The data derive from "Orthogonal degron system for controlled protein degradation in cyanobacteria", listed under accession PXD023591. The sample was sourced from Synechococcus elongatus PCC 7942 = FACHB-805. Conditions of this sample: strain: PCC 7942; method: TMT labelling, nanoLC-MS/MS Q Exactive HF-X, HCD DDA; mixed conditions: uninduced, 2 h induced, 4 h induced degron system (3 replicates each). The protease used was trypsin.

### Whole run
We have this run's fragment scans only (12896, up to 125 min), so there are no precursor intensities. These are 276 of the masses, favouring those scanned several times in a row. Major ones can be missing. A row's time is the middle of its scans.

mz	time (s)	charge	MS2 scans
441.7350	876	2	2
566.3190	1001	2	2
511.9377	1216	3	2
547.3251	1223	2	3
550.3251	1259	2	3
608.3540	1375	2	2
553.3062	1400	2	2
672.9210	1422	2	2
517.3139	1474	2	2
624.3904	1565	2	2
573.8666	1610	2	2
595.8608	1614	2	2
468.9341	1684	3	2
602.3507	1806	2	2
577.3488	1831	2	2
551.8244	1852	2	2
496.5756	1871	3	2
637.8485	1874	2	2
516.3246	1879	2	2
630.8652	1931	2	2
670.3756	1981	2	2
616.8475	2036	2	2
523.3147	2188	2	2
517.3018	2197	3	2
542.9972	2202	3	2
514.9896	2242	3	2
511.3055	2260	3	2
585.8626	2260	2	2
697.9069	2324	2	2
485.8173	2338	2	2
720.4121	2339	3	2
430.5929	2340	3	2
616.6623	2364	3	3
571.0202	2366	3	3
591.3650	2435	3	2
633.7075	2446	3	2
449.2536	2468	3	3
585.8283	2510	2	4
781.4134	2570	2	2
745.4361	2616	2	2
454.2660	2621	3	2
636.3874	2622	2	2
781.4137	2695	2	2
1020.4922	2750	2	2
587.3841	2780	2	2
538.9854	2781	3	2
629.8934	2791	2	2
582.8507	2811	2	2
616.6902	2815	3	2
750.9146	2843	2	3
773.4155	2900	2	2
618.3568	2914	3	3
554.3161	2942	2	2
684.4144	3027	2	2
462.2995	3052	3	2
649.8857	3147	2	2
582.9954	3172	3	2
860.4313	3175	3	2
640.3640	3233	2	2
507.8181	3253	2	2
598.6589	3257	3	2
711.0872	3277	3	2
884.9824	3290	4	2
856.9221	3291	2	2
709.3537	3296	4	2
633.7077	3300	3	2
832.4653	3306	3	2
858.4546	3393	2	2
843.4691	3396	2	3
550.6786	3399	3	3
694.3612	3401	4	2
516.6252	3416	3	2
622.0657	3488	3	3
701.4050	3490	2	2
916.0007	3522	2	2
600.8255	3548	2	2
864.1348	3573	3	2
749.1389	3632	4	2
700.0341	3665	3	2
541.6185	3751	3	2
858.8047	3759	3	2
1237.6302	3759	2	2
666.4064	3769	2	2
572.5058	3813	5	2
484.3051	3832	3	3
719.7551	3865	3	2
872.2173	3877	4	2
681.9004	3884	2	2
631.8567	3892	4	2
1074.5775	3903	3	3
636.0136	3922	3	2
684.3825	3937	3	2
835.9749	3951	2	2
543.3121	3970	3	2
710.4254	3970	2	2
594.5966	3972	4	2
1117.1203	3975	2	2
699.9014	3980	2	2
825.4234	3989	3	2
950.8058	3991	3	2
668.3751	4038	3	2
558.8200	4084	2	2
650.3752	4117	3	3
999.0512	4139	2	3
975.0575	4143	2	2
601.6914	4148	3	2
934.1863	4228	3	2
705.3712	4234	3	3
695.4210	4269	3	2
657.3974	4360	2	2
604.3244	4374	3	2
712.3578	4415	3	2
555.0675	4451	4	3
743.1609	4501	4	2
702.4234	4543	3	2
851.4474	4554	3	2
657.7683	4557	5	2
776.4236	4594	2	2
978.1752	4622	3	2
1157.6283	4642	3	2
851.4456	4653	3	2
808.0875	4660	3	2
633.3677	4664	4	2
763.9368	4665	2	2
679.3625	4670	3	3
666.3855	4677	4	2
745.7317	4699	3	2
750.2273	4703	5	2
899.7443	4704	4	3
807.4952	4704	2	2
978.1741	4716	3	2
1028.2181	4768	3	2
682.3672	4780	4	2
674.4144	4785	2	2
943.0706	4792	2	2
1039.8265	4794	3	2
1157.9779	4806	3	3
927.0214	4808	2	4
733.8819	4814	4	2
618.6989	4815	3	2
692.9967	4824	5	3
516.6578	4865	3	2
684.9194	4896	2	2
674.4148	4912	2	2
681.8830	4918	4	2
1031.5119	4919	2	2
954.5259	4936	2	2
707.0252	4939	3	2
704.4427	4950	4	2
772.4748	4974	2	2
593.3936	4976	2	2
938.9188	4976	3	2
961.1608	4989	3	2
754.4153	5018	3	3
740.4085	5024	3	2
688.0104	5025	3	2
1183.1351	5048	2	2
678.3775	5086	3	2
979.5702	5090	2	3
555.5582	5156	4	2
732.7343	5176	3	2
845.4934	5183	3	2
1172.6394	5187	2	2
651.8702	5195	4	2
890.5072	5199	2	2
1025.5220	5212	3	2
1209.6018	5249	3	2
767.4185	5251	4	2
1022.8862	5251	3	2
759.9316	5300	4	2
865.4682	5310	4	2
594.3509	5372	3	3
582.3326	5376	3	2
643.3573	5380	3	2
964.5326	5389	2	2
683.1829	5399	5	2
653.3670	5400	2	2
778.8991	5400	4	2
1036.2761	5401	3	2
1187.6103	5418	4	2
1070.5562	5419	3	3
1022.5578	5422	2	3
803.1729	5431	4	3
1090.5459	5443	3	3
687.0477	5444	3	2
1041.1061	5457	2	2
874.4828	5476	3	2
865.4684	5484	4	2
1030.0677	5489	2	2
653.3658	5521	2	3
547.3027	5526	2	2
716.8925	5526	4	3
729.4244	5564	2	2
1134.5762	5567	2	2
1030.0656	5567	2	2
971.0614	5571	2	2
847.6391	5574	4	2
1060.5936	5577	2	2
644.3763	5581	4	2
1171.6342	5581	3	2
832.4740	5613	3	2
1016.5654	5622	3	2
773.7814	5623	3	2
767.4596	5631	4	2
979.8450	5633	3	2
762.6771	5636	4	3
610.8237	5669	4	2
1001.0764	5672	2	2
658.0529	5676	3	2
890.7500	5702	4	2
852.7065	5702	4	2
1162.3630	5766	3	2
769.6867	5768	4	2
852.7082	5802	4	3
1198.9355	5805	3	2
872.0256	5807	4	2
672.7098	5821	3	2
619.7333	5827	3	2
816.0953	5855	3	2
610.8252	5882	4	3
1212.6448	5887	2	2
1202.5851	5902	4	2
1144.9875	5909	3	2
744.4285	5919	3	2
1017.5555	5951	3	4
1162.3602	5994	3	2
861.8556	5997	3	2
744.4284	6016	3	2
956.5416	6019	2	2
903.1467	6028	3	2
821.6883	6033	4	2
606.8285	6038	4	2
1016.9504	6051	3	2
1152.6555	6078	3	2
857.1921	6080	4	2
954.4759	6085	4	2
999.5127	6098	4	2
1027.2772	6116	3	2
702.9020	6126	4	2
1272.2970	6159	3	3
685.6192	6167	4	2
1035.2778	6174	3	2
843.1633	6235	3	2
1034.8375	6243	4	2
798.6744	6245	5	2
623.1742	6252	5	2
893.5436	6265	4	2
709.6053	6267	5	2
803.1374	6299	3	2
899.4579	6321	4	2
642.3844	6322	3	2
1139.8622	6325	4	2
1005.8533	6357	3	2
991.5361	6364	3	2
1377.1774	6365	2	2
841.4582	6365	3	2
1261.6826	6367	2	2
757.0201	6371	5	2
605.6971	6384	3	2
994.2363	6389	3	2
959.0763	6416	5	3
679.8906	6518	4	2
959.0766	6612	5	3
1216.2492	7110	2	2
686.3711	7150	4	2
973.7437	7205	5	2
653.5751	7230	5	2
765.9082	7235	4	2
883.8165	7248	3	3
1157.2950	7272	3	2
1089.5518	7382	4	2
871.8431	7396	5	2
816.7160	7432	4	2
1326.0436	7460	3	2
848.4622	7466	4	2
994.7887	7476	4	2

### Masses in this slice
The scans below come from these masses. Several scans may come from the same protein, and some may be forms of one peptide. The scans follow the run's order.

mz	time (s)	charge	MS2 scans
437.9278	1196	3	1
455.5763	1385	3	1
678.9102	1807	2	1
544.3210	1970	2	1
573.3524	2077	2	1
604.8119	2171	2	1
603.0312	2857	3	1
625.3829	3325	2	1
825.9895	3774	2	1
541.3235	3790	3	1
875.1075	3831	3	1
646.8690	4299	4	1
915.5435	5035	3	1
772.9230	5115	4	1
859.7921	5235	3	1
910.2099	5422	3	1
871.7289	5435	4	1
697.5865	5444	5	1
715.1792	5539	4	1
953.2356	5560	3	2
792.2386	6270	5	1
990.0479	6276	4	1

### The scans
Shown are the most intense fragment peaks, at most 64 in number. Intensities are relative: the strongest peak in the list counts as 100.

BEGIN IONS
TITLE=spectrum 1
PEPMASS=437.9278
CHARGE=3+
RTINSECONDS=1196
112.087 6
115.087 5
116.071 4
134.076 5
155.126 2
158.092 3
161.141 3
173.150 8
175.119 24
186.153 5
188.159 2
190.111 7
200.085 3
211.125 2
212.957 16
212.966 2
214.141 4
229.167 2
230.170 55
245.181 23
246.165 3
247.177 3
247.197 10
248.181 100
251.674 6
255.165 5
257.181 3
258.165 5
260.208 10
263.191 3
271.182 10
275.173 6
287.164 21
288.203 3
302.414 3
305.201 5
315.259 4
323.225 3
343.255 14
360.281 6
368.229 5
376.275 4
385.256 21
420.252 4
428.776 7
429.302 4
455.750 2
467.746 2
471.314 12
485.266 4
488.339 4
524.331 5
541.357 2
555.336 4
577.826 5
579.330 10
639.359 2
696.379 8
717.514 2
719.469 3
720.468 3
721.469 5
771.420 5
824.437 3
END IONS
Ranking:
* (tmt)-LQQGDRPLR | secure, 99%
From: Tyrosine--tRNA ligase (tyrS, Q31K19)
Assignments:
| m/z | ion |
|---|---|
| 175.119 | y1 |
| 288.203 | y2 |
| 385.256 | y3 |
| 541.357 | y4 |
| 271.182 | y4 2+ |
| 485.266 | y8 2+ |
| 343.255 | b1 |
| 471.314 | b2 |
| 771.420 | b5 |
| 158.092 | y1-NH3 |
| 368.229 | y3-NH3 |
| 524.331 | y4-NH3 |
| 696.379 | y6-NH3 |
| 824.437 | y7-NH3 |
| 455.750 | b6-NH3 2+ |
| 315.259 | a1 |
| 112.087 | R-NH3 immonium |
| 230.170 | whole tag |

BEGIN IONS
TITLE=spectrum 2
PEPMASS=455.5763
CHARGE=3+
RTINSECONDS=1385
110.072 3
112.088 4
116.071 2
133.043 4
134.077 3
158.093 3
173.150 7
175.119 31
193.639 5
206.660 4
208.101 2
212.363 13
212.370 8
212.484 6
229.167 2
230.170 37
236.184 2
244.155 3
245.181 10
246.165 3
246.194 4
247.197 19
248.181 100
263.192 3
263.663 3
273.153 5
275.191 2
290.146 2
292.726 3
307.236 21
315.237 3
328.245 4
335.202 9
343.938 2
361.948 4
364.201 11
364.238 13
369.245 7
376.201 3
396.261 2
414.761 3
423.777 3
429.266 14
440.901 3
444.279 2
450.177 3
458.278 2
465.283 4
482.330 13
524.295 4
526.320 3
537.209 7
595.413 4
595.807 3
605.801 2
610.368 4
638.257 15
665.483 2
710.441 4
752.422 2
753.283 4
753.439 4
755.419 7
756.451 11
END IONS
Ranking:
* (tmt)-RLLDTSC(cam)DR | secure, 99%
From: Small ribosomal subunit protein uS10 (rpsJ, Q31PV6)
Assignments:
| m/z | ion |
|---|---|
| 175.119 | y1 |
| 290.146 | y2 |
| 450.177 | y3 |
| 537.209 | y4 |
| 638.257 | y5 |
| 753.283 | y6 |
| 193.639 | b1 2+ |
| 364.238 | b4 2+ |
| 414.761 | b5 2+ |
| 458.278 | b6 2+ |
| 595.807 | b8 2+ |
| 158.093 | y1-NH3 |
| 482.330 | b2-NH3 |
| 595.413 | b3-NH3 |
| 710.441 | b4-NH3 |
| 112.088 | R-NH3 immonium |
| 133.043 | C(cam) immonium |
| 230.170 | whole tag |

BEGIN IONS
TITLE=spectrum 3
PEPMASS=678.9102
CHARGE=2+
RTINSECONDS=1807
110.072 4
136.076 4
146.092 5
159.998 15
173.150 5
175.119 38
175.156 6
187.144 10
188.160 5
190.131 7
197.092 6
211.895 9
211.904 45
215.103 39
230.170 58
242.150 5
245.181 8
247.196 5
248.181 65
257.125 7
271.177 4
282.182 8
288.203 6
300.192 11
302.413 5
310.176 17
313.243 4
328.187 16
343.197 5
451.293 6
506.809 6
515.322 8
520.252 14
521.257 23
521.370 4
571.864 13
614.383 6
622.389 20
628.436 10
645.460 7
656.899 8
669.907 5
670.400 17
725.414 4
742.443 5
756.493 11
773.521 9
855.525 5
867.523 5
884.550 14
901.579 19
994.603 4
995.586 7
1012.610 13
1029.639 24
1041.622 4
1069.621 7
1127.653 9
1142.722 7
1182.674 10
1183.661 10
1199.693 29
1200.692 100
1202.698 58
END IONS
Ranking:
* (ac)-ATLQQQK(tmt)IR | secure, 99%
From: Small ribosomal subunit protein uS10 (rpsJ, Q31PV6)
Assignments:
| m/z | ion |
|---|---|
| 175.119 | y1 |
| 288.203 | y2 |
| 645.460 | y3 |
| 773.521 | y4 |
| 901.579 | y5 |
| 451.293 | y5 2+ |
| 1029.639 | y6 |
| 515.322 | y6 2+ |
| 1142.722 | y7 |
| 571.864 | y7 2+ |
| 622.389 | y8 2+ |
| 215.103 | b2 |
| 328.187 | b3 |
| 1069.621 | b7 |
| 271.177 | y2-NH3 |
| 628.436 | y3-NH3 |
| 756.493 | y4-NH3 |
| 884.550 | y5-NH3 |
| 1012.610 | y6-NH3 |
| 506.809 | y6-NH3 2+ |
| 197.092 | b2-H2O |
| 310.176 | b3-H2O |
| 300.192 | a3 |
| 1041.622 | a7 |
| 669.907 | prec-H2O 2+ |
| 670.400 | prec-NH3 2+ |
| 343.197 | int TLQ |
| 614.383 | int QQK(tmt) |
| 742.443 | int QQQK(tmt) |
| 230.170 | whole tag |

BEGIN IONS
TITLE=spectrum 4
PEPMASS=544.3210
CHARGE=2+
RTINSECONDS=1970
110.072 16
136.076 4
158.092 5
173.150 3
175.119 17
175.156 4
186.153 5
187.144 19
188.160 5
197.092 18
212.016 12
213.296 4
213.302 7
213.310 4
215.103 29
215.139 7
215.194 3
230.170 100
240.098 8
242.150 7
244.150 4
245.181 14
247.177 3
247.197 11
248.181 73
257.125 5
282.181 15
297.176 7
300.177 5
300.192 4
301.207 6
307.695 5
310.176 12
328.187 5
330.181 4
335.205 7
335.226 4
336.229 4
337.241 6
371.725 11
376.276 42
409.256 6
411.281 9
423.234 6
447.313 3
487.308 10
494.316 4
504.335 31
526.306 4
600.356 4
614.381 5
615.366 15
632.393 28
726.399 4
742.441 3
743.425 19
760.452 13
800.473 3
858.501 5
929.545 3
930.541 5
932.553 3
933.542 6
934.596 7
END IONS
Relative to scan 3, the neutral mass is about 269.18 Da lighter. Shared peaks include that scan's b2 and b3. Shifted by that mass: that scan's y3 to 376.276 (y1 here), y4 to 504.335 (y2 here), y5 to 632.393 (y3 here), y6 to 760.452 (y4 here).
Ranking:
* (ac)-ATLQQQK(tmt) | secure, 99%
From: Small ribosomal subunit protein uS10 (rpsJ, Q31PV6)
Assignments:
| m/z | ion |
|---|---|
| 376.276 | y1 |
| 504.335 | y2 |
| 632.393 | y3 |
| 760.452 | y4 |
| 215.103 | b2 |
| 328.187 | b3 |
| 487.308 | y2-NH3 |
| 614.381 | y3-H2O |
| 615.366 | y3-NH3 |
| 742.441 | y4-H2O |
| 743.425 | y4-NH3 |
| 197.092 | b2-H2O |
| 310.176 | b3-H2O |
| 300.192 | a3 |
| 230.170 | whole tag |

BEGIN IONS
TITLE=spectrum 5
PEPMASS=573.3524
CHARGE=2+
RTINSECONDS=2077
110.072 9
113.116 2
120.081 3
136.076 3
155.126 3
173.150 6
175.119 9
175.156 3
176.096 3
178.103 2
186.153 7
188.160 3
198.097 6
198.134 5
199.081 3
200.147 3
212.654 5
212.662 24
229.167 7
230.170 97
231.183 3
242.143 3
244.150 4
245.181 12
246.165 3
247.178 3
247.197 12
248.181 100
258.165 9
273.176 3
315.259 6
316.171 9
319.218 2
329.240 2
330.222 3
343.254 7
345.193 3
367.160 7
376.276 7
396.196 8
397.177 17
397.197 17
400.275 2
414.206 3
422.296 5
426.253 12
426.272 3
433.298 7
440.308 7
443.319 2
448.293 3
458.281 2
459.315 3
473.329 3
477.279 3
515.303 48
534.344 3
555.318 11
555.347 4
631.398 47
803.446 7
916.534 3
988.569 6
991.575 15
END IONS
Ranking:
* (tmt)-IGDPTGK(tmt) | secure, 99%
From: Tyrosine--tRNA ligase (tyrS, Q31K19)
Assignments:
| m/z | ion |
|---|---|
| 376.276 | y1 |
| 433.298 | y2 |
| 534.344 | y3 |
| 631.398 | y4 |
| 803.446 | y6 |
| 343.254 | b1 |
| 400.275 | b2 |
| 515.303 | b3 |
| 315.259 | a1 |
| 230.170 | whole tag |

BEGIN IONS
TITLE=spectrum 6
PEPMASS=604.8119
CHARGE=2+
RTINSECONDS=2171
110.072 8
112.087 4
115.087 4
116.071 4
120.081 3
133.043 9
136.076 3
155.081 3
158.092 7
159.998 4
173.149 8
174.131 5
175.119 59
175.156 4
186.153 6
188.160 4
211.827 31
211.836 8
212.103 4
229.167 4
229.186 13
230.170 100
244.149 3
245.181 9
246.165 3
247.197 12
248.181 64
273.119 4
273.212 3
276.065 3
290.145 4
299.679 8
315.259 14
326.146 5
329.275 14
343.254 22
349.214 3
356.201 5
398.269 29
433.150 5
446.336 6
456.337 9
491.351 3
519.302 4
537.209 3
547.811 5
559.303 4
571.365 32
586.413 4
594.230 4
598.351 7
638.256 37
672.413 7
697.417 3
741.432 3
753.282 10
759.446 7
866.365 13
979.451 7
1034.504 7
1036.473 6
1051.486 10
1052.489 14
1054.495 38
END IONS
Compared with scan 2, this peptide measures about 156.10 Da lighter. Recurring here: that scan's y1, y2, y4, y5 and y6.
Ranking:
* (tmt)-LLDTSC(cam)DR | secure, 99%
From: Small ribosomal subunit protein uS10 (rpsJ, Q31PV6)
Assignments:
| m/z | ion |
|---|---|
| 175.119 | y1 |
| 290.145 | y2 |
| 537.209 | y4 |
| 638.256 | y5 |
| 753.282 | y6 |
| 866.365 | y7 |
| 343.254 | b1 |
| 456.337 | b2 |
| 571.365 | b3 |
| 672.413 | b4 |
| 759.446 | b5 |
| 1034.504 | b7 |
| 158.092 | y1-NH3 |
| 273.119 | y2-NH3 |
| 433.150 | y3-NH3 |
| 741.432 | b5-H2O |
| 315.259 | a1 |
| 112.087 | R-NH3 immonium |
| 133.043 | C(cam) immonium |
| 230.170 | whole tag |

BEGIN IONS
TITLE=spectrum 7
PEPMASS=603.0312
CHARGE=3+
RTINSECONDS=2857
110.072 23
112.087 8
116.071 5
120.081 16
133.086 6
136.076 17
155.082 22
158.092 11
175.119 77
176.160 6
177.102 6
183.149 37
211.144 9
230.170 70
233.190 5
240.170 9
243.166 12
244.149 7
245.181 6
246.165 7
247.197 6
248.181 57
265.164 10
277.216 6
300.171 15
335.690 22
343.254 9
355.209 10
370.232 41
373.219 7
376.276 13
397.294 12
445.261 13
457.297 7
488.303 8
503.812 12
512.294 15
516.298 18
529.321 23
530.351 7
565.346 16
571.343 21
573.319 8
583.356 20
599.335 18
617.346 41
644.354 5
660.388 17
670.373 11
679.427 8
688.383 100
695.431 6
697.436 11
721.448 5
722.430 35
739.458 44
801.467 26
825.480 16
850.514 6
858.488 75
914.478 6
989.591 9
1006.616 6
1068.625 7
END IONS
Ranking:
* (tmt)-TNATAIGPIPLPTRR | secure, 99%
From: Small ribosomal subunit protein uS10 (rpsJ, Q31PV6)
Assignments:
| m/z | ion |
|---|---|
| 175.119 | y1 |
| 529.321 | y4 |
| 265.164 | y4 2+ |
| 739.458 | y6 |
| 370.232 | y6 2+ |
| 1006.616 | y9 |
| 503.812 | y9 2+ |
| 445.261 | b2 |
| 516.298 | b3 |
| 617.346 | b4 |
| 688.383 | b5 |
| 801.467 | b6 |
| 858.488 | b7 |
| 1068.625 | b9 |
| 158.092 | y1-NH3 |
| 512.294 | y4-NH3 |
| 721.448 | y6-H2O |
| 722.430 | y6-NH3 |
| 989.591 | y9-NH3 |
| 599.335 | b4-H2O |
| 670.373 | b5-H2O |
| 488.303 | a3 |
| 660.388 | a5 |
| 155.082 | int GP |
| 183.149 | int PI-CO |
| 211.144 | int PI |
| 355.209 | int PTR |
| 565.346 | int PLPTR |
| 112.087 | R-NH3 immonium |
| 230.170 | whole tag |

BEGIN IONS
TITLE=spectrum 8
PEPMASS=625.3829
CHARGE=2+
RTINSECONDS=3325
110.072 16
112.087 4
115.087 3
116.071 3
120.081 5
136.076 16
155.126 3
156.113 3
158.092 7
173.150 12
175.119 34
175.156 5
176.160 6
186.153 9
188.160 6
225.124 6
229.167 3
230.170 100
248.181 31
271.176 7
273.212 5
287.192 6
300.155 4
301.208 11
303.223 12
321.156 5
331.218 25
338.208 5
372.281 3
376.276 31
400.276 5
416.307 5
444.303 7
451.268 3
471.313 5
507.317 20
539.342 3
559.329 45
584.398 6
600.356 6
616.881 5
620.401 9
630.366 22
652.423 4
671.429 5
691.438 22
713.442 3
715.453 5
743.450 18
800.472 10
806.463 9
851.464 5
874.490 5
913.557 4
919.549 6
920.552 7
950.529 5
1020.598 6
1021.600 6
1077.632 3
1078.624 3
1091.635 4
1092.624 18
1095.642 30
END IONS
Ranking:
* (tmt)-TIDALMK(tmt) | secure, 99%
From: Small ribosomal subunit protein uS10 (rpsJ, Q31PV6)
Assignments:
| m/z | ion |
|---|---|
| 376.276 | y1 |
| 507.317 | y2 |
| 620.401 | y3 |
| 691.438 | y4 |
| 806.463 | y5 |
| 919.549 | y6 |
| 331.218 | b1 |
| 444.303 | b2 |
| 559.329 | b3 |
| 630.366 | b4 |
| 743.450 | b5 |
| 874.490 | b6 |
| 303.223 | a1 |
| 416.307 | a2 |
| 715.453 | a5 |
| 300.155 | int IDA |
| 230.170 | whole tag |
| 920.552 | y6 13C |
Apparently also in the isolation window: (tmt)-AVALSELYR/2 at m/z 625.87, with y1 175.119, b2 400.276, y3 451.268, b3 471.313, b4 584.398, b5 671.429, b6 800.472, y7 851.464, b7 913.557, y8 950.529

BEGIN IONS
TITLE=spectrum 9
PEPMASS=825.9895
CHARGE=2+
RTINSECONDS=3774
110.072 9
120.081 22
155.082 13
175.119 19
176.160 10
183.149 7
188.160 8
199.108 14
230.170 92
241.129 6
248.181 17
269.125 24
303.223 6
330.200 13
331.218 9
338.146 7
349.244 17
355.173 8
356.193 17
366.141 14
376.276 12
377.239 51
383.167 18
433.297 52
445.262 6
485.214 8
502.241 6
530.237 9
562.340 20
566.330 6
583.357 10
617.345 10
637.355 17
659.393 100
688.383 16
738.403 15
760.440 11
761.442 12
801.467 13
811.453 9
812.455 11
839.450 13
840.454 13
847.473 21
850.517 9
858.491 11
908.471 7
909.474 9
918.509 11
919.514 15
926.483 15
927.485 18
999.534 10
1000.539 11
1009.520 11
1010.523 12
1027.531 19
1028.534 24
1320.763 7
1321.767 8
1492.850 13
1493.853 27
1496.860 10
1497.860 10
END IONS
Against scan 7, the neutral mass is about 156.11 Da lighter. The peaks in common include scan 7's b2, b4, b5, b6, b7 and y1. Moved by the same mass: scan 7's y6 to 583.357 (y5 here), y9 to 850.517 (y8 here).
Ranking:
* (tmt)-TNATAIGPIPLPTR | probable, 90%
From: Small ribosomal subunit protein uS10 (rpsJ, Q31PV6)
Assignments:
| m/z | ion |
|---|---|
| 175.119 | y1 |
| 583.357 | y5 |
| 850.517 | y8 |
| 1320.763 | y13 |
| 331.218 | b1 |
| 445.262 | b2 |
| 617.345 | b4 |
| 688.383 | b5 |
| 801.467 | b6 |
| 858.491 | b7 |
| 356.193 | y3-NH3 |
| 566.330 | y5-NH3 |
| 303.223 | a1 |
| 230.170 | whole tag |
| 1321.767 | y13 13C |
Apparently also in the isolation window: (tmt)-FPYTTSTPGNNFASTPEGK(tmt)/3 at m/z 825.42, with y1 376.276, y2 433.297, y3 562.340, b3 637.355, y4 659.393, b4 738.403, y5 760.440, b5 839.450, y6 847.473, y7 918.509, b6 926.483, b7 1027.531

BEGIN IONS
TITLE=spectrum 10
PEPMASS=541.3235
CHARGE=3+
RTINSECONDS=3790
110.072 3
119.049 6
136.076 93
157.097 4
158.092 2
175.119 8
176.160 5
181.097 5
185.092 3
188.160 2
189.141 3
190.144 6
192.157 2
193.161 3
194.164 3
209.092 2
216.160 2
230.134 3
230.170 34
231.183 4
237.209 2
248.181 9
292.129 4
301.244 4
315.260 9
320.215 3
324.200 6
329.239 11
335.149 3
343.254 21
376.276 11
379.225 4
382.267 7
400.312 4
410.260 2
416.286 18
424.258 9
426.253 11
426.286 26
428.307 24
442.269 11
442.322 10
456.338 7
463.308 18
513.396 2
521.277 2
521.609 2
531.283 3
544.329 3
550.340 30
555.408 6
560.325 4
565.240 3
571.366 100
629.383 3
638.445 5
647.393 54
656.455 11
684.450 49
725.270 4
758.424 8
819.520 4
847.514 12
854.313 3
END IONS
Ranking:
* (tmt)-IIDIYQPSSK(tmt) | secure, 99%
From: Small ribosomal subunit protein uS10 (rpsJ, Q31PV6)
Assignments:
| m/z | ion |
|---|---|
| 376.276 | y1 |
| 463.308 | y2 |
| 550.340 | y3 |
| 647.393 | y4 |
| 324.200 | y4 2+ |
| 343.254 | b1 |
| 456.338 | b2 |
| 571.366 | b3 |
| 684.450 | b4 |
| 847.514 | b5 |
| 629.383 | y4-H2O |
| 758.424 | y5-NH3 |
| 379.225 | y5-H2O 2+ |
| 315.260 | a1 |
| 819.520 | a5 |
| 157.097 | int PS-CO |
| 185.092 | int PS |
| 292.129 | int YQ |
| 136.076 | Y immonium |
| 230.170 | whole tag |
Apparently also in the isolation window: (tmt)-IVITLEC(cam)TEC(cam)R/3 at m/z 541.62, with y1 175.119, y2 335.149, b2 442.322, b3 555.408, y4 565.240, b4 656.455, y5 725.270, y6 854.313

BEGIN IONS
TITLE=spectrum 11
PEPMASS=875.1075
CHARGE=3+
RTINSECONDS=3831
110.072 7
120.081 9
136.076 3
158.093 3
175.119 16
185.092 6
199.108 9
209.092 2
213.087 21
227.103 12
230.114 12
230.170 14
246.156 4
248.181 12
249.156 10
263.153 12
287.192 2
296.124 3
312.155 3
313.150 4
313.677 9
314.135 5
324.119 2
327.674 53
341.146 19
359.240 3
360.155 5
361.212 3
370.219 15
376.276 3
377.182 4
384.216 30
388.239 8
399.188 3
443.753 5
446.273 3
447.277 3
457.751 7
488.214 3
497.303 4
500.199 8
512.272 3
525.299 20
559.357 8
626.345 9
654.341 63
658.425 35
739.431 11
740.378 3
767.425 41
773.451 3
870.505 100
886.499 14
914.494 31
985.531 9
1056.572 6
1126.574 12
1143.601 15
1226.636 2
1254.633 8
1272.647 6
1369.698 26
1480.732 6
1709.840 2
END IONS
Ranking:
* (tmt)-GTHEIFPDQPESADPDVSLLAR | secure, 99%
From: Tyrosine--tRNA ligase (tyrS, Q31K19)
Assignments:
| m/z | ion |
|---|---|
| 175.119 | y1 |
| 246.156 | y2 |
| 359.240 | y3 |
| 559.357 | y5 |
| 658.425 | y6 |
| 773.451 | y7 |
| 870.505 | y8 |
| 985.531 | y9 |
| 1056.572 | y10 |
| 1143.601 | y11 |
| 1272.647 | y12 |
| 1369.698 | y13 |
| 1709.840 | y16 |
| 287.192 | b1 |
| 388.239 | b2 |
| 525.299 | b3 |
| 263.153 | b3 2+ |
| 654.341 | b4 |
| 327.674 | b4 2+ |
| 767.425 | b5 |
| 384.216 | b5 2+ |
| 914.494 | b6 |
| 457.751 | b6 2+ |
| 1126.574 | b8 |
| 1254.633 | b9 |
| 1480.732 | b11 |
| 158.093 | y1-NH3 |
| 740.378 | y14-H2O 2+ |
| 497.303 | a3 |
| 626.345 | a4 |
| 739.431 | a5 |
| 886.499 | a6 |
| 1226.636 | a9 |
| 185.092 | int PD-CO |
| 199.108 | int PE-CO |
| 209.092 | int PE-H2O |
| 213.087 | int PD |
| 227.103 | int PE |
| 296.124 | int PES-H2O |
| 312.155 | int PDV |
| 314.135 | int PES |
| 341.146 | int PDQ |
| 360.155 | int FPD |
| 399.188 | int PDVS |
| 488.214 | int FPDQ |
| 500.199 | int PESAD |
| 512.272 | int PDVSL |
| 110.072 | H immonium |
| 120.081 | F immonium |
| 230.170 | whole tag |

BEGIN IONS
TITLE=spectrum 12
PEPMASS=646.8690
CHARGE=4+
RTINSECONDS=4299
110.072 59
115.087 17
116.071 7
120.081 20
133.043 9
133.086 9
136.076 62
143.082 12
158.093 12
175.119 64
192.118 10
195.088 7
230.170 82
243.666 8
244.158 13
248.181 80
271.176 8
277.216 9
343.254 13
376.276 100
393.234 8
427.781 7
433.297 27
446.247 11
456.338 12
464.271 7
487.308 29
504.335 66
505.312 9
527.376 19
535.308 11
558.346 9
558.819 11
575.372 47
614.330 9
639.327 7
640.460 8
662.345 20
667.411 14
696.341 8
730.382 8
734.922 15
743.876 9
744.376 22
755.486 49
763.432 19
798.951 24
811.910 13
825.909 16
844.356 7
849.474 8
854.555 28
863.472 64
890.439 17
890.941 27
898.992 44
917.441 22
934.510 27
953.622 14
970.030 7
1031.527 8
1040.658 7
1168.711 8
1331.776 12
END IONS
Ranking:
* (tmt)-LLALDVVSQYHGAEAAAAAQK(tmt) | secure, 99%
From: Tyrosine--tRNA ligase (tyrS, Q31K19)
Assignments:
| m/z | ion |
|---|---|
| 376.276 | y1 |
| 504.335 | y2 |
| 575.372 | y3 |
| 558.819 | y10 2+ |
| 343.254 | b1 |
| 456.338 | b2 |
| 527.376 | b3 |
| 640.460 | b4 |
| 755.486 | b5 |
| 854.555 | b6 |
| 953.622 | b7 |
| 1040.658 | b8 |
| 1168.711 | b9 |
| 1331.776 | b10 |
| 734.922 | b11 2+ |
| 763.432 | b12 2+ |
| 798.951 | b13 2+ |
| 863.472 | b14 2+ |
| 898.992 | b15 2+ |
| 934.510 | b16 2+ |
| 970.030 | b17 2+ |
| 487.308 | y2-NH3 |
| 244.158 | y2-NH3 2+ |
| 558.346 | y3-NH3 |
| 115.087 | int AA-CO |
| 143.082 | int AA |
| 195.088 | int HG |
| 110.072 | H immonium |
| 136.076 | Y immonium |
| 230.170 | whole tag |

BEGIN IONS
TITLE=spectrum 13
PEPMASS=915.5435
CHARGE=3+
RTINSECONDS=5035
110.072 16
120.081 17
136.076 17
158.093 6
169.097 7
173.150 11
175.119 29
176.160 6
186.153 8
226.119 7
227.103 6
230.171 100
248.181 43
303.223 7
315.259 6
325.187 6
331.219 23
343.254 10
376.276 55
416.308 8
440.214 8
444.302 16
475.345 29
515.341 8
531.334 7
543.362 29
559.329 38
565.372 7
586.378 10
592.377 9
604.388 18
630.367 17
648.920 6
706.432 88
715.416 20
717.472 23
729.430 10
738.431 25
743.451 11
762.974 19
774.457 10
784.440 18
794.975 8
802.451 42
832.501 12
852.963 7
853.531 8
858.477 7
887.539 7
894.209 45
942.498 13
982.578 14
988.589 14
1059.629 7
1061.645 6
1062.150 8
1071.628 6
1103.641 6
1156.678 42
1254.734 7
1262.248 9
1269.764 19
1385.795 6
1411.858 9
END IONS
Against scan 8, the neutral mass is about 1494.86 Da heavier. Shared peaks include scan 8's b1, b2, b3, b4, b5 and y1.
Ranking:
* (tmt)-TIDALM(ox)K(tmt)LDLPAGVDIEVK(tmt) | secure, 99%
From: Small ribosomal subunit protein uS10 (rpsJ, Q31PV6)
Assignments:
| m/z | ion |
|---|---|
| 376.276 | y1 |
| 475.345 | y2 |
| 604.388 | y3 |
| 717.472 | y4 |
| 832.501 | y5 |
| 988.589 | y7 |
| 1059.629 | y8 |
| 1156.678 | y9 |
| 1269.764 | y10 |
| 331.219 | b1 |
| 444.302 | b2 |
| 559.329 | b3 |
| 630.367 | b4 |
| 743.451 | b5 |
| 738.431 | b9 2+ |
| 794.975 | b10 2+ |
| 586.378 | y3-H2O |
| 1411.858 | b9-CH4SO |
| 729.430 | b9-H2O 2+ |
| 303.223 | a1 |
| 416.308 | a2 |
| 531.334 | a3 |
| 894.209 | prec-CH4SO 3+ |
| 226.119 | int PAG |
| 325.187 | int PAGV |
| 440.214 | int PAGVD |
| 230.171 | whole tag |

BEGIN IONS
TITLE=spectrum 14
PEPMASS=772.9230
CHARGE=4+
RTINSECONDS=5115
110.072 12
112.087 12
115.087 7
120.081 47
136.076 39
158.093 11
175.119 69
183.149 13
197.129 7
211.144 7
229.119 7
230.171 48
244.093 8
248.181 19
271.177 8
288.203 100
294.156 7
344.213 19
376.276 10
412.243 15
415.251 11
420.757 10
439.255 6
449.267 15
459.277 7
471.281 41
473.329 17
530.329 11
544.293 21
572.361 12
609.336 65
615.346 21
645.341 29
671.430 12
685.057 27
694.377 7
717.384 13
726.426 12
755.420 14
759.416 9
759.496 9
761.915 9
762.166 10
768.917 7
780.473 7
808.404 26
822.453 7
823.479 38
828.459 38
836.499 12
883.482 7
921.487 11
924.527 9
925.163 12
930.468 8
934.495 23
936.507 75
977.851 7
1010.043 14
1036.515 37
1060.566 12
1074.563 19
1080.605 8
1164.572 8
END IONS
Ranking:
* (tmt)-NAETYLDQLRPILDFETPGRLEIR | secure, 99%
From: Tyrosine--tRNA ligase (tyrS, Q31K19)
Assignments:
| m/z | ion |
|---|---|
| 175.119 | y1 |
| 288.203 | y2 |
| 530.329 | y4 |
| 420.757 | y7 2+ |
| 471.281 | y8 2+ |
| 609.336 | y10 2+ |
| 828.459 | y14 2+ |
| 685.057 | y17 3+ |
| 344.213 | b1 |
| 415.251 | b2 |
| 544.293 | b3 |
| 645.341 | b4 |
| 808.404 | b5 |
| 921.487 | b6 |
| 1036.515 | b7 |
| 1164.572 | b8 |
| 717.384 | b10 2+ |
| 822.453 | b12 2+ |
| 936.507 | b14 2+ |
| 1010.043 | b15 2+ |
| 1074.563 | b16 2+ |
| 934.495 | b22 3+ |
| 158.093 | y1-NH3 |
| 271.177 | y2-NH3 |
| 726.426 | y6-NH3 |
| 823.479 | y7-NH3 |
| 412.243 | y7-NH3 2+ |
| 924.527 | y8-NH3 |
| 183.149 | int PI-CO |
| 211.144 | int PI |
| 229.119 | int LD |
| 244.093 | int DQ |
| 439.255 | int PILD |
| 112.087 | R-NH3 immonium |
| 120.081 | F immonium |
| 136.076 | Y immonium |
| 230.171 | whole tag |

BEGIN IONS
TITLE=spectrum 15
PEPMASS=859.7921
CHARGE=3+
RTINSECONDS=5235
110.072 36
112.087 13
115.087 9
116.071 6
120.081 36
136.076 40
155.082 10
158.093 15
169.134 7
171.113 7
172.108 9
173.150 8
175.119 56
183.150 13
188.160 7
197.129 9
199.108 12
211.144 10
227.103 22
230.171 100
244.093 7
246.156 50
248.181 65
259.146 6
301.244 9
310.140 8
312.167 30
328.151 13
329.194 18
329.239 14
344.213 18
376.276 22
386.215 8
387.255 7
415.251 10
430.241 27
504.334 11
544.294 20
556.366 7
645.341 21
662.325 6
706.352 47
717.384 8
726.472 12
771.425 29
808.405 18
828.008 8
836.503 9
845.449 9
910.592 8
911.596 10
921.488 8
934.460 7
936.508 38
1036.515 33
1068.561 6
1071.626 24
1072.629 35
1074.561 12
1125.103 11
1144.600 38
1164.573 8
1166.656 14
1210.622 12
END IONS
Against scan 14, this peptide measures about 511.31 Da lighter. The peaks in common include scan 14's b5, b6, b7, b8, b10 2+, b14 2+, b16 2+ and y1.
Ranking:
* (tmt)-NAETYLDQLRPILDFETPGR | secure, 99%
From: Tyrosine--tRNA ligase (tyrS, Q31K19)
Assignments:
| m/z | ion |
|---|---|
| 175.119 | y1 |
| 329.194 | y3 |
| 430.241 | y4 |
| 706.352 | y6 |
| 934.460 | y8 |
| 1144.600 | y10 |
| 771.425 | y13 2+ |
| 344.213 | b1 |
| 415.251 | b2 |
| 544.294 | b3 |
| 645.341 | b4 |
| 808.405 | b5 |
| 921.488 | b6 |
| 1036.515 | b7 |
| 1164.573 | b8 |
| 717.384 | b10 2+ |
| 936.508 | b14 2+ |
| 1074.561 | b16 2+ |
| 158.093 | y1-NH3 |
| 312.167 | y3-NH3 |
| 387.255 | a2 |
| 155.082 | int PG |
| 171.113 | int TP-CO |
| 183.150 | int PI-CO |
| 199.108 | int TP |
| 211.144 | int PI |
| 244.093 | int DQ |
| 310.140 | int ETP-H2O |
| 328.151 | int ETP |
| 112.087 | R-NH3 immonium |
| 120.081 | F immonium |
| 136.076 | Y immonium |
| 230.171 | whole tag |

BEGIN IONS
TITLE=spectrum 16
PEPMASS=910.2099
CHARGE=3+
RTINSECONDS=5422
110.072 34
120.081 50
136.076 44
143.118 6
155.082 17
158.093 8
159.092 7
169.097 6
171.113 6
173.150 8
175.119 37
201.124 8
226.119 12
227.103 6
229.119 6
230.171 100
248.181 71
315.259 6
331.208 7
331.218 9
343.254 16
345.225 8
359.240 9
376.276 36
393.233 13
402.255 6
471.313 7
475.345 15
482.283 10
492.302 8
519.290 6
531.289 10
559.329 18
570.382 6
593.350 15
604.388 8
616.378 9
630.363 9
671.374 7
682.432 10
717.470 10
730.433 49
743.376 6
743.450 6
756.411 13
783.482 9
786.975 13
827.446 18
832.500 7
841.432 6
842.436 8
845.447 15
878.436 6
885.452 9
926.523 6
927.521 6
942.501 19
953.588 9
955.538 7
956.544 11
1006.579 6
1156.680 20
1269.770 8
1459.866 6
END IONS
Compared with scan 13, this peptide measures about 16.00 Da lighter. Shared peaks include that scan's b5, y1, y2, y3, y4, y5, y9 and y10. Shifted by that mass, divided by the ion's charge: that scan's b9 2+ to 730.433, b10 2+ to 786.975.
Ranking:
* (tmt)-TIDALMK(tmt)LDLPAGVDIEVK(tmt) | secure, 99%
From: Small ribosomal subunit protein uS10 (rpsJ, Q31PV6)
Assignments:
| m/z | ion |
|---|---|
| 376.276 | y1 |
| 475.345 | y2 |
| 604.388 | y3 |
| 717.470 | y4 |
| 359.240 | y4 2+ |
| 832.500 | y5 |
| 1156.680 | y9 |
| 1269.770 | y10 |
| 331.218 | b1 |
| 559.329 | b3 |
| 630.363 | b4 |
| 743.450 | b5 |
| 616.378 | b7 2+ |
| 1459.866 | b9 |
| 730.433 | b9 2+ |
| 786.975 | b10 2+ |
| 1006.579 | b15 2+ |
| 226.119 | int PAG |
| 230.171 | whole tag |

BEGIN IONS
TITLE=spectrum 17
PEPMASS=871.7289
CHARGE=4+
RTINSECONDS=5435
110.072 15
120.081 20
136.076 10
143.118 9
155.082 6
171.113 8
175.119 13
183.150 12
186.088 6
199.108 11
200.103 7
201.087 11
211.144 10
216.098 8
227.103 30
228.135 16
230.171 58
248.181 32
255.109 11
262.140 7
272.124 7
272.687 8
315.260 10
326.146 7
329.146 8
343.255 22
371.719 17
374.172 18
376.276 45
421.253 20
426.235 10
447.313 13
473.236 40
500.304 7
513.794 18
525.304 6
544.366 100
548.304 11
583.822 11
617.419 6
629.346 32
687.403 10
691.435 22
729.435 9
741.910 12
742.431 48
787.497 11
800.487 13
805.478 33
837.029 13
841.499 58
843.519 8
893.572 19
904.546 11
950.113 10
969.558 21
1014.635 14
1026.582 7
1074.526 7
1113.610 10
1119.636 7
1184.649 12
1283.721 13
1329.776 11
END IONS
Ranking:
* (tmt)-AAQELVQGSAVQAEAVPEFPLSQVNFPAK(tmt) | secure, 99%
From: Tyrosine--tRNA ligase (tyrS, Q31K19)
Assignments:
| m/z | ion |
|---|---|
| 376.276 | y1 |
| 447.313 | y2 |
| 544.366 | y3 |
| 272.687 | y3 2+ |
| 691.435 | y4 |
| 805.478 | y5 |
| 904.546 | y6 |
| 1119.636 | y8 |
| 1329.776 | y10 |
| 500.304 | b3 |
| 629.346 | b4 |
| 742.431 | b5 |
| 841.499 | b6 |
| 969.558 | b7 |
| 1026.582 | b8 |
| 1113.610 | b9 |
| 1184.649 | b10 |
| 1283.721 | b11 |
| 143.118 | int AV-CO |
| 171.113 | int AV |
| 183.150 | int PL-CO |
| 186.088 | int QG |
| 199.108 | int PE-CO |
| 200.103 | int AQ |
| 201.087 | int AE |
| 211.144 | int PL |
| 216.098 | int SQ |
| 227.103 | int PE |
| 228.135 | int VQ |
| 272.124 | int AEA |
| 329.146 | int AQE |
| 374.172 | int PEF |
| 426.235 | int PLSQ |
| 525.304 | int PLSQV |
| 120.081 | F immonium |
| 230.171 | whole tag |

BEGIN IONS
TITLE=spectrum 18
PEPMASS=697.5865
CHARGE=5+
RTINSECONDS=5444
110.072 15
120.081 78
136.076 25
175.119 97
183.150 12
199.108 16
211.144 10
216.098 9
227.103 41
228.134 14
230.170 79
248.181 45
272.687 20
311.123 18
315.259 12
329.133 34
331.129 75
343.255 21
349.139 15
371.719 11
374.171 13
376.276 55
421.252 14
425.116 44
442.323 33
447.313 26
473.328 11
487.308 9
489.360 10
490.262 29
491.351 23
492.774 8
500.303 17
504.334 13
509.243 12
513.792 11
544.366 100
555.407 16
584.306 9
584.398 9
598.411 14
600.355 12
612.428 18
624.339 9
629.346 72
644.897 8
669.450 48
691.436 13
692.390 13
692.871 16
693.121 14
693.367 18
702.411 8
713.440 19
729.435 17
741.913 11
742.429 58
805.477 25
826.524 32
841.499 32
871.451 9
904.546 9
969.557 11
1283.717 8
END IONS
The same neutral mass as scan 17, in a different charge state and at about the same time. Recurring here: that scan's b11, y1, y2, y3, y3 2+, y4, y5 and y6.
Ranking:
* (tmt)-AAQELVQGSAVQAEAVPEFPLSQVNFPAK(tmt) | probable, 90%
From: Tyrosine--tRNA ligase (tyrS, Q31K19)
Assignments:
| m/z | ion |
|---|---|
| 376.276 | y1 |
| 447.313 | y2 |
| 544.366 | y3 |
| 272.687 | y3 2+ |
| 691.436 | y4 |
| 805.477 | y5 |
| 904.546 | y6 |
| 500.303 | b3 |
| 629.346 | b4 |
| 742.429 | b5 |
| 841.499 | b6 |
| 969.557 | b7 |
| 1283.717 | b11 |
| 216.098 | int GSA |
| 374.171 | int PEF |
| 584.306 | int PEFPL |
| 120.081 | F immonium |
| 230.170 | whole tag |

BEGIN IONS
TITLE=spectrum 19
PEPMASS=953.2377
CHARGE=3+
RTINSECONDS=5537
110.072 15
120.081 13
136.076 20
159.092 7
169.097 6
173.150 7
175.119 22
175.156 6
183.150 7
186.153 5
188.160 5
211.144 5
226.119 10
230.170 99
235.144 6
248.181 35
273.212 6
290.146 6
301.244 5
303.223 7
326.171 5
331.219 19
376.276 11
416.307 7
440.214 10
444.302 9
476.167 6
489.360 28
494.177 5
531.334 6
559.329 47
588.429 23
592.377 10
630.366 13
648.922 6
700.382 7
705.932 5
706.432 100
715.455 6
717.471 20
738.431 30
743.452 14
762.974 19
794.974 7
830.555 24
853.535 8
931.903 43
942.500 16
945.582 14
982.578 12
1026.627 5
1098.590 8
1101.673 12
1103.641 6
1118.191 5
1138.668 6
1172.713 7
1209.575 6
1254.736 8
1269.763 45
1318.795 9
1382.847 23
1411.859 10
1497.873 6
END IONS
Relative to scan 13, this peptide measures about 113.08 Da heavier. Recurring here: scan 13's b1, b2, b3, b4, b5, b9 2+ and b10 2+. Shifted by that mass: scan 13's y1 to 489.360 (y2 here), y2 to 588.429 (y3 here), y3 to 717.471 (y4 here), y4 to 830.555 (y5 here), y5 to 945.582 (y6 here).
Ranking:
* (tmt)-TIDALM(ox)K(tmt)LDLPAGVDIEVK(tmt)L | secure, 99%
From: Small ribosomal subunit protein uS10 (rpsJ, Q31PV6)
Assignments:
| m/z | ion |
|---|---|
| 489.360 | y2 |
| 588.429 | y3 |
| 717.471 | y4 |
| 830.555 | y5 |
| 945.582 | y6 |
| 1101.673 | y8 |
| 1172.713 | y9 |
| 1269.763 | y10 |
| 1382.847 | y11 |
| 1497.873 | y12 |
| 331.219 | b1 |
| 444.302 | b2 |
| 559.329 | b3 |
| 630.366 | b4 |
| 743.452 | b5 |
| 738.431 | b9 2+ |
| 794.974 | b10 2+ |
| 1411.859 | b9-CH4SO |
| 303.223 | a1 |
| 416.307 | a2 |
| 531.334 | a3 |
| 715.455 | a5 |
| 931.903 | prec-CH4SO 3+ |
| 226.119 | int PAG |
| 326.171 | int DLP |
| 440.214 | int PAGVD |
| 230.170 | whole tag |

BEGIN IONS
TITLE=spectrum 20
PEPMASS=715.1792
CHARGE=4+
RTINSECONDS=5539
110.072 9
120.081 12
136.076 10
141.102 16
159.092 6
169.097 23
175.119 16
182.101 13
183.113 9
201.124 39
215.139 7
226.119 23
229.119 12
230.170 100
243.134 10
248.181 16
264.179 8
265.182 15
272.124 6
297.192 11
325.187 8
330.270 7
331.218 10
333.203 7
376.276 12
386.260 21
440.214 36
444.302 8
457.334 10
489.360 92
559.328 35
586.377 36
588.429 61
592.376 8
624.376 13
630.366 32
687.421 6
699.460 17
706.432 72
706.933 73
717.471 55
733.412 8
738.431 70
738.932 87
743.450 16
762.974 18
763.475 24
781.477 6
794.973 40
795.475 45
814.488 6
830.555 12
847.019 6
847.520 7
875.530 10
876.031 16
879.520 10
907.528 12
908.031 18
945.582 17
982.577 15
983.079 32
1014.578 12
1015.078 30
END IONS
Same neutral mass as scan 19, at another charge and at about the same time. Recurring here: that scan's b5, b9 2+, b10 2+, y2, y3, y4, y5 and y6.
Ranking:
* (tmt)-TIDALM(ox)K(tmt)LDLPAGVDIEVK(tmt)L | secure, 99%
From: Small ribosomal subunit protein uS10 (rpsJ, Q31PV6)
Assignments:
| m/z | ion |
|---|---|
| 489.360 | y2 |
| 588.429 | y3 |
| 717.471 | y4 |
| 830.555 | y5 |
| 945.582 | y6 |
| 331.218 | b1 |
| 444.302 | b2 |
| 559.328 | b3 |
| 630.366 | b4 |
| 743.450 | b5 |
| 624.376 | b7 2+ |
| 738.431 | b9 2+ |
| 794.973 | b10 2+ |
| 907.528 | b13 2+ |
| 1014.578 | b15 2+ |
| 699.460 | y4-H2O |
| 226.119 | int PAG |
| 272.124 | int GVD |
| 325.187 | int PAGV |
| 440.214 | int PAGVD |
| 586.377 | int K(tmt)LD |
| 733.412 | int M(ox)K(tmt)LD |
| 230.170 | whole tag |
| 738.932 | b9 2+ 13C |
| 795.475 | b10 2+ 13C |
| 908.031 | b13 2+ 13C |

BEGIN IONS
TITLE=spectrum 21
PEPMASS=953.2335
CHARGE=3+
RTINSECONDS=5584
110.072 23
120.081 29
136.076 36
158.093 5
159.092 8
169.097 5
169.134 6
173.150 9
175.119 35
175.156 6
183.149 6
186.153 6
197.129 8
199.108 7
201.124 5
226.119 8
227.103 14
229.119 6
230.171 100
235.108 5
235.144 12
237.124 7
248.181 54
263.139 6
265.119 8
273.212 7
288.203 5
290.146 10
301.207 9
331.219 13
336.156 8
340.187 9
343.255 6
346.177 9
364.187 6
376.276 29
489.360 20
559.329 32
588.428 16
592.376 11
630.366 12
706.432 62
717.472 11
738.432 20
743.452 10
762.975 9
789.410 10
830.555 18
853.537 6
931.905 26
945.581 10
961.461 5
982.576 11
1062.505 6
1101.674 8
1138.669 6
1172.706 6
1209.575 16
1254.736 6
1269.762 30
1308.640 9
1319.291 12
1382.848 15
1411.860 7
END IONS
Same neutral mass as scan 20, at another charge. The peaks in common include that scan's b4, b5, b9 2+, y2, y3, y4, y5 and y6.
Ranking:
* (tmt)-TIDALM(ox)K(tmt)LDLPAGVDIEVK(tmt)L | secure, 99%
From: Small ribosomal subunit protein uS10 (rpsJ, Q31PV6)
Assignments:
| m/z | ion |
|---|---|
| 489.360 | y2 |
| 588.428 | y3 |
| 717.472 | y4 |
| 830.555 | y5 |
| 945.581 | y6 |
| 1101.674 | y8 |
| 1172.706 | y9 |
| 1269.762 | y10 |
| 1382.848 | y11 |
| 331.219 | b1 |
| 559.329 | b3 |
| 630.366 | b4 |
| 743.452 | b5 |
| 738.432 | b9 2+ |
| 1411.860 | b9-CH4SO |
| 931.905 | prec-CH4SO 3+ |
| 226.119 | int PAG |
| 230.171 | whole tag |

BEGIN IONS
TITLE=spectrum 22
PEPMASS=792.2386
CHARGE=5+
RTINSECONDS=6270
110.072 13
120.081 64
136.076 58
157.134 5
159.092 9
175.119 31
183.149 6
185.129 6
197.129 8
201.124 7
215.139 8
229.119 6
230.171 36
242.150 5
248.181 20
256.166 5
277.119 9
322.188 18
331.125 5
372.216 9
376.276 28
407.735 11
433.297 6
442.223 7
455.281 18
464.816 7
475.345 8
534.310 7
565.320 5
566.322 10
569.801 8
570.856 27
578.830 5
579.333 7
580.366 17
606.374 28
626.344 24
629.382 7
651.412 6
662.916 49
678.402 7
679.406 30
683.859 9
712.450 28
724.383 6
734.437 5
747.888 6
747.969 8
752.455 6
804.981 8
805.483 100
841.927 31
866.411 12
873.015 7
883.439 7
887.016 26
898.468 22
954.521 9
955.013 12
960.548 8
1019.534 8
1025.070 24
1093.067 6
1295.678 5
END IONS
Ranking:
* (tmt)-LEK(tmt)VPDALVADYFELLTSQDLAALPENPRDR | secure, 99%
From: Tyrosine--tRNA ligase (tyrS, Q31K19)
Assignments:
| m/z | ion |
|---|---|
| 175.119 | y1 |
| 883.439 | y7 |
| 442.223 | y7 2+ |
| 569.801 | y10 2+ |
| 626.344 | y11 2+ |
| 683.859 | y12 2+ |
| 747.888 | y13 2+ |
| 841.927 | y15 2+ |
| 898.468 | y16 2+ |
| 955.013 | y17 2+ |
| 1019.534 | y18 2+ |
| 1093.067 | y19 2+ |
| 464.816 | b4 2+ |
| 570.856 | b6 2+ |
| 606.374 | b7 2+ |
| 662.916 | b8 2+ |
| 712.450 | b9 2+ |
| 747.969 | b10 2+ |
| 805.483 | b11 2+ |
| 887.016 | b12 2+ |
| 960.548 | b13 2+ |
| 1025.070 | b14 2+ |
| 866.411 | y7-NH3 |
| 157.134 | int AL-CO |
| 185.129 | int AL |
| 197.129 | int VP |
| 201.124 | int DL-CO |
| 215.139 | int LT |
| 229.119 | int DL |
| 256.166 | int LAA |
| 277.119 | int FE |
| 331.125 | int SQD |
| 120.081 | F immonium |
| 136.076 | Y immonium |
| 230.171 | whole tag |

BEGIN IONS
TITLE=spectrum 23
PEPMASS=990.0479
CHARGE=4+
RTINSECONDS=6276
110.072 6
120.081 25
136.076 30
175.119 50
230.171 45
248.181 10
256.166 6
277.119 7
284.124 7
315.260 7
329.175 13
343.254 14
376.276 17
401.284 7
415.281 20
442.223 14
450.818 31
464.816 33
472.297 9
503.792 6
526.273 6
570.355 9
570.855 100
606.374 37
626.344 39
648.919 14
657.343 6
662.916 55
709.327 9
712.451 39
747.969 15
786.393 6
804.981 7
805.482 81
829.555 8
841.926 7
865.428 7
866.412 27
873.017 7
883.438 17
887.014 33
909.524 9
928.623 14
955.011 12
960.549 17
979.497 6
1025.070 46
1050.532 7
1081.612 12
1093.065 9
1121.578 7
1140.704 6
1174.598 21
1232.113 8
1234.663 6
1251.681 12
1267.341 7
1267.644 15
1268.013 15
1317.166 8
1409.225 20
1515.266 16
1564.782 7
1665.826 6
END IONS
Same neutral mass as scan 22, at another charge and at about the same time. Shared peaks include scan 22's b14 2+, y1, y7, y7 2+, y11 2+, y15 2+, y17 2+ and y19 2+.
Ranking:
* (tmt)-LEK(tmt)VPDALVADYFELLTSQDLAALPENPRDR | secure, 99%
From: Tyrosine--tRNA ligase (tyrS, Q31K19)
Assignments:
| m/z | ion |
|---|---|
| 175.119 | y1 |
| 657.343 | y5 |
| 329.175 | y5 2+ |
| 786.393 | y6 |
| 883.438 | y7 |
| 442.223 | y7 2+ |
| 1251.681 | y11 |
| 626.344 | y11 2+ |
| 841.926 | y15 2+ |
| 955.011 | y17 2+ |
| 1093.065 | y19 2+ |
| 1174.598 | y20 2+ |
| 1232.113 | y21 2+ |
| 1317.166 | y23 2+ |
| 1409.225 | y25 2+ |
| 1515.266 | y27 2+ |
| 343.254 | b1 |
| 472.297 | b2 |
| 829.555 | b3 |
| 415.281 | b3 2+ |
| 928.623 | b4 |
| 464.816 | b4 2+ |
| 1140.704 | b6 |
| 570.855 | b6 2+ |
| 606.374 | b7 2+ |
| 662.916 | b8 2+ |
| 712.451 | b9 2+ |
| 747.969 | b10 2+ |
| 805.482 | b11 2+ |
| 887.014 | b12 2+ |
| 960.549 | b13 2+ |
| 1025.070 | b14 2+ |
| 1081.612 | b15 2+ |
| 526.273 | y4-NH3 |
| 865.428 | y7-H2O |
| 866.412 | y7-NH3 |
| 979.497 | y8-NH3 |
| 1050.532 | y9-NH3 |
| 1121.578 | y10-NH3 |
| 1234.663 | y11-NH3 |
| 1665.826 | y15-NH3 |
| 315.260 | a1 |
| 256.166 | int LAA |
| 277.119 | int FE |
| 284.124 | int PDA |
| 709.327 | int PENPRD |
| 120.081 | F immonium |
| 136.076 | Y immonium |
| 230.171 | whole tag |

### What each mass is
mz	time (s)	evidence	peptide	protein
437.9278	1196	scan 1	(tmt)-LQQGDRPLR	tyrS
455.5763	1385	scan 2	(tmt)-RLLDTSC(cam)DR	rpsJ
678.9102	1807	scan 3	(ac)-ATLQQQK(tmt)IR	rpsJ
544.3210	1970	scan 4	(ac)-ATLQQQK(tmt)	rpsJ
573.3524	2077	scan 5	(tmt)-IGDPTGK(tmt)	tyrS
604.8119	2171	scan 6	(tmt)-LLDTSC(cam)DR	rpsJ
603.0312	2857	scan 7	(tmt)-TNATAIGPIPLPTRR	rpsJ
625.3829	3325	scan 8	(tmt)-TIDALMK(tmt)	rpsJ
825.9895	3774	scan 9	(tmt)-TNATAIGPIPLPTR	rpsJ
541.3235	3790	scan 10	(tmt)-IIDIYQPSSK(tmt)	rpsJ
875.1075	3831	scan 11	(tmt)-GTHEIFPDQPESADPDVSLLAR	tyrS
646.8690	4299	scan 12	(tmt)-LLALDVVSQYHGAEAAAAAQK(tmt)	tyrS
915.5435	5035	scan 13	(tmt)-TIDALM(ox)K(tmt)LDLPAGVDIEVK(tmt)	rpsJ
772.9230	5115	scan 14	(tmt)-NAETYLDQLRPILDFETPGRLEIR	tyrS
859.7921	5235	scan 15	(tmt)-NAETYLDQLRPILDFETPGR	tyrS
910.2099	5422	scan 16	(tmt)-TIDALMK(tmt)LDLPAGVDIEVK(tmt)	rpsJ
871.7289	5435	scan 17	(tmt)-AAQELVQGSAVQAEAVPEFPLSQVNFPAK(tmt)	tyrS
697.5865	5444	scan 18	(tmt)-AAQELVQGSAVQAEAVPEFPLSQVNFPAK(tmt)	tyrS
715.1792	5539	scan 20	(tmt)-TIDALM(ox)K(tmt)LDLPAGVDIEVK(tmt)L	rpsJ
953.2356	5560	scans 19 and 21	(tmt)-TIDALM(ox)K(tmt)LDLPAGVDIEVK(tmt)L	rpsJ
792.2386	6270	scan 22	(tmt)-LEK(tmt)VPDALVADYFELLTSQDLAALPENPRDR	tyrS
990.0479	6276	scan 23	(tmt)-LEK(tmt)VPDALVADYFELLTSQDLAALPENPRDR	tyrS

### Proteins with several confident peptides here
- Scans 1, 5, 11, 12, 14, 15, 17, 18, 22 and 23: 8 peptides of Tyrosine--tRNA ligase (tyrS, Q31K19). These scans cover residues 11-41, 85-91, 106-129, 257-287 and 290-339 of its 402 residues.
- Scans 2, 3, 4, 6, 7, 8, 9, 10, 13, 16, 19, 20 and 21: 10 peptides of Small ribosomal subunit protein uS10 (rpsJ, Q31PV6). These scans cover residues 2-10, 19-27, 35-49 and 76-105 of its 105 residues.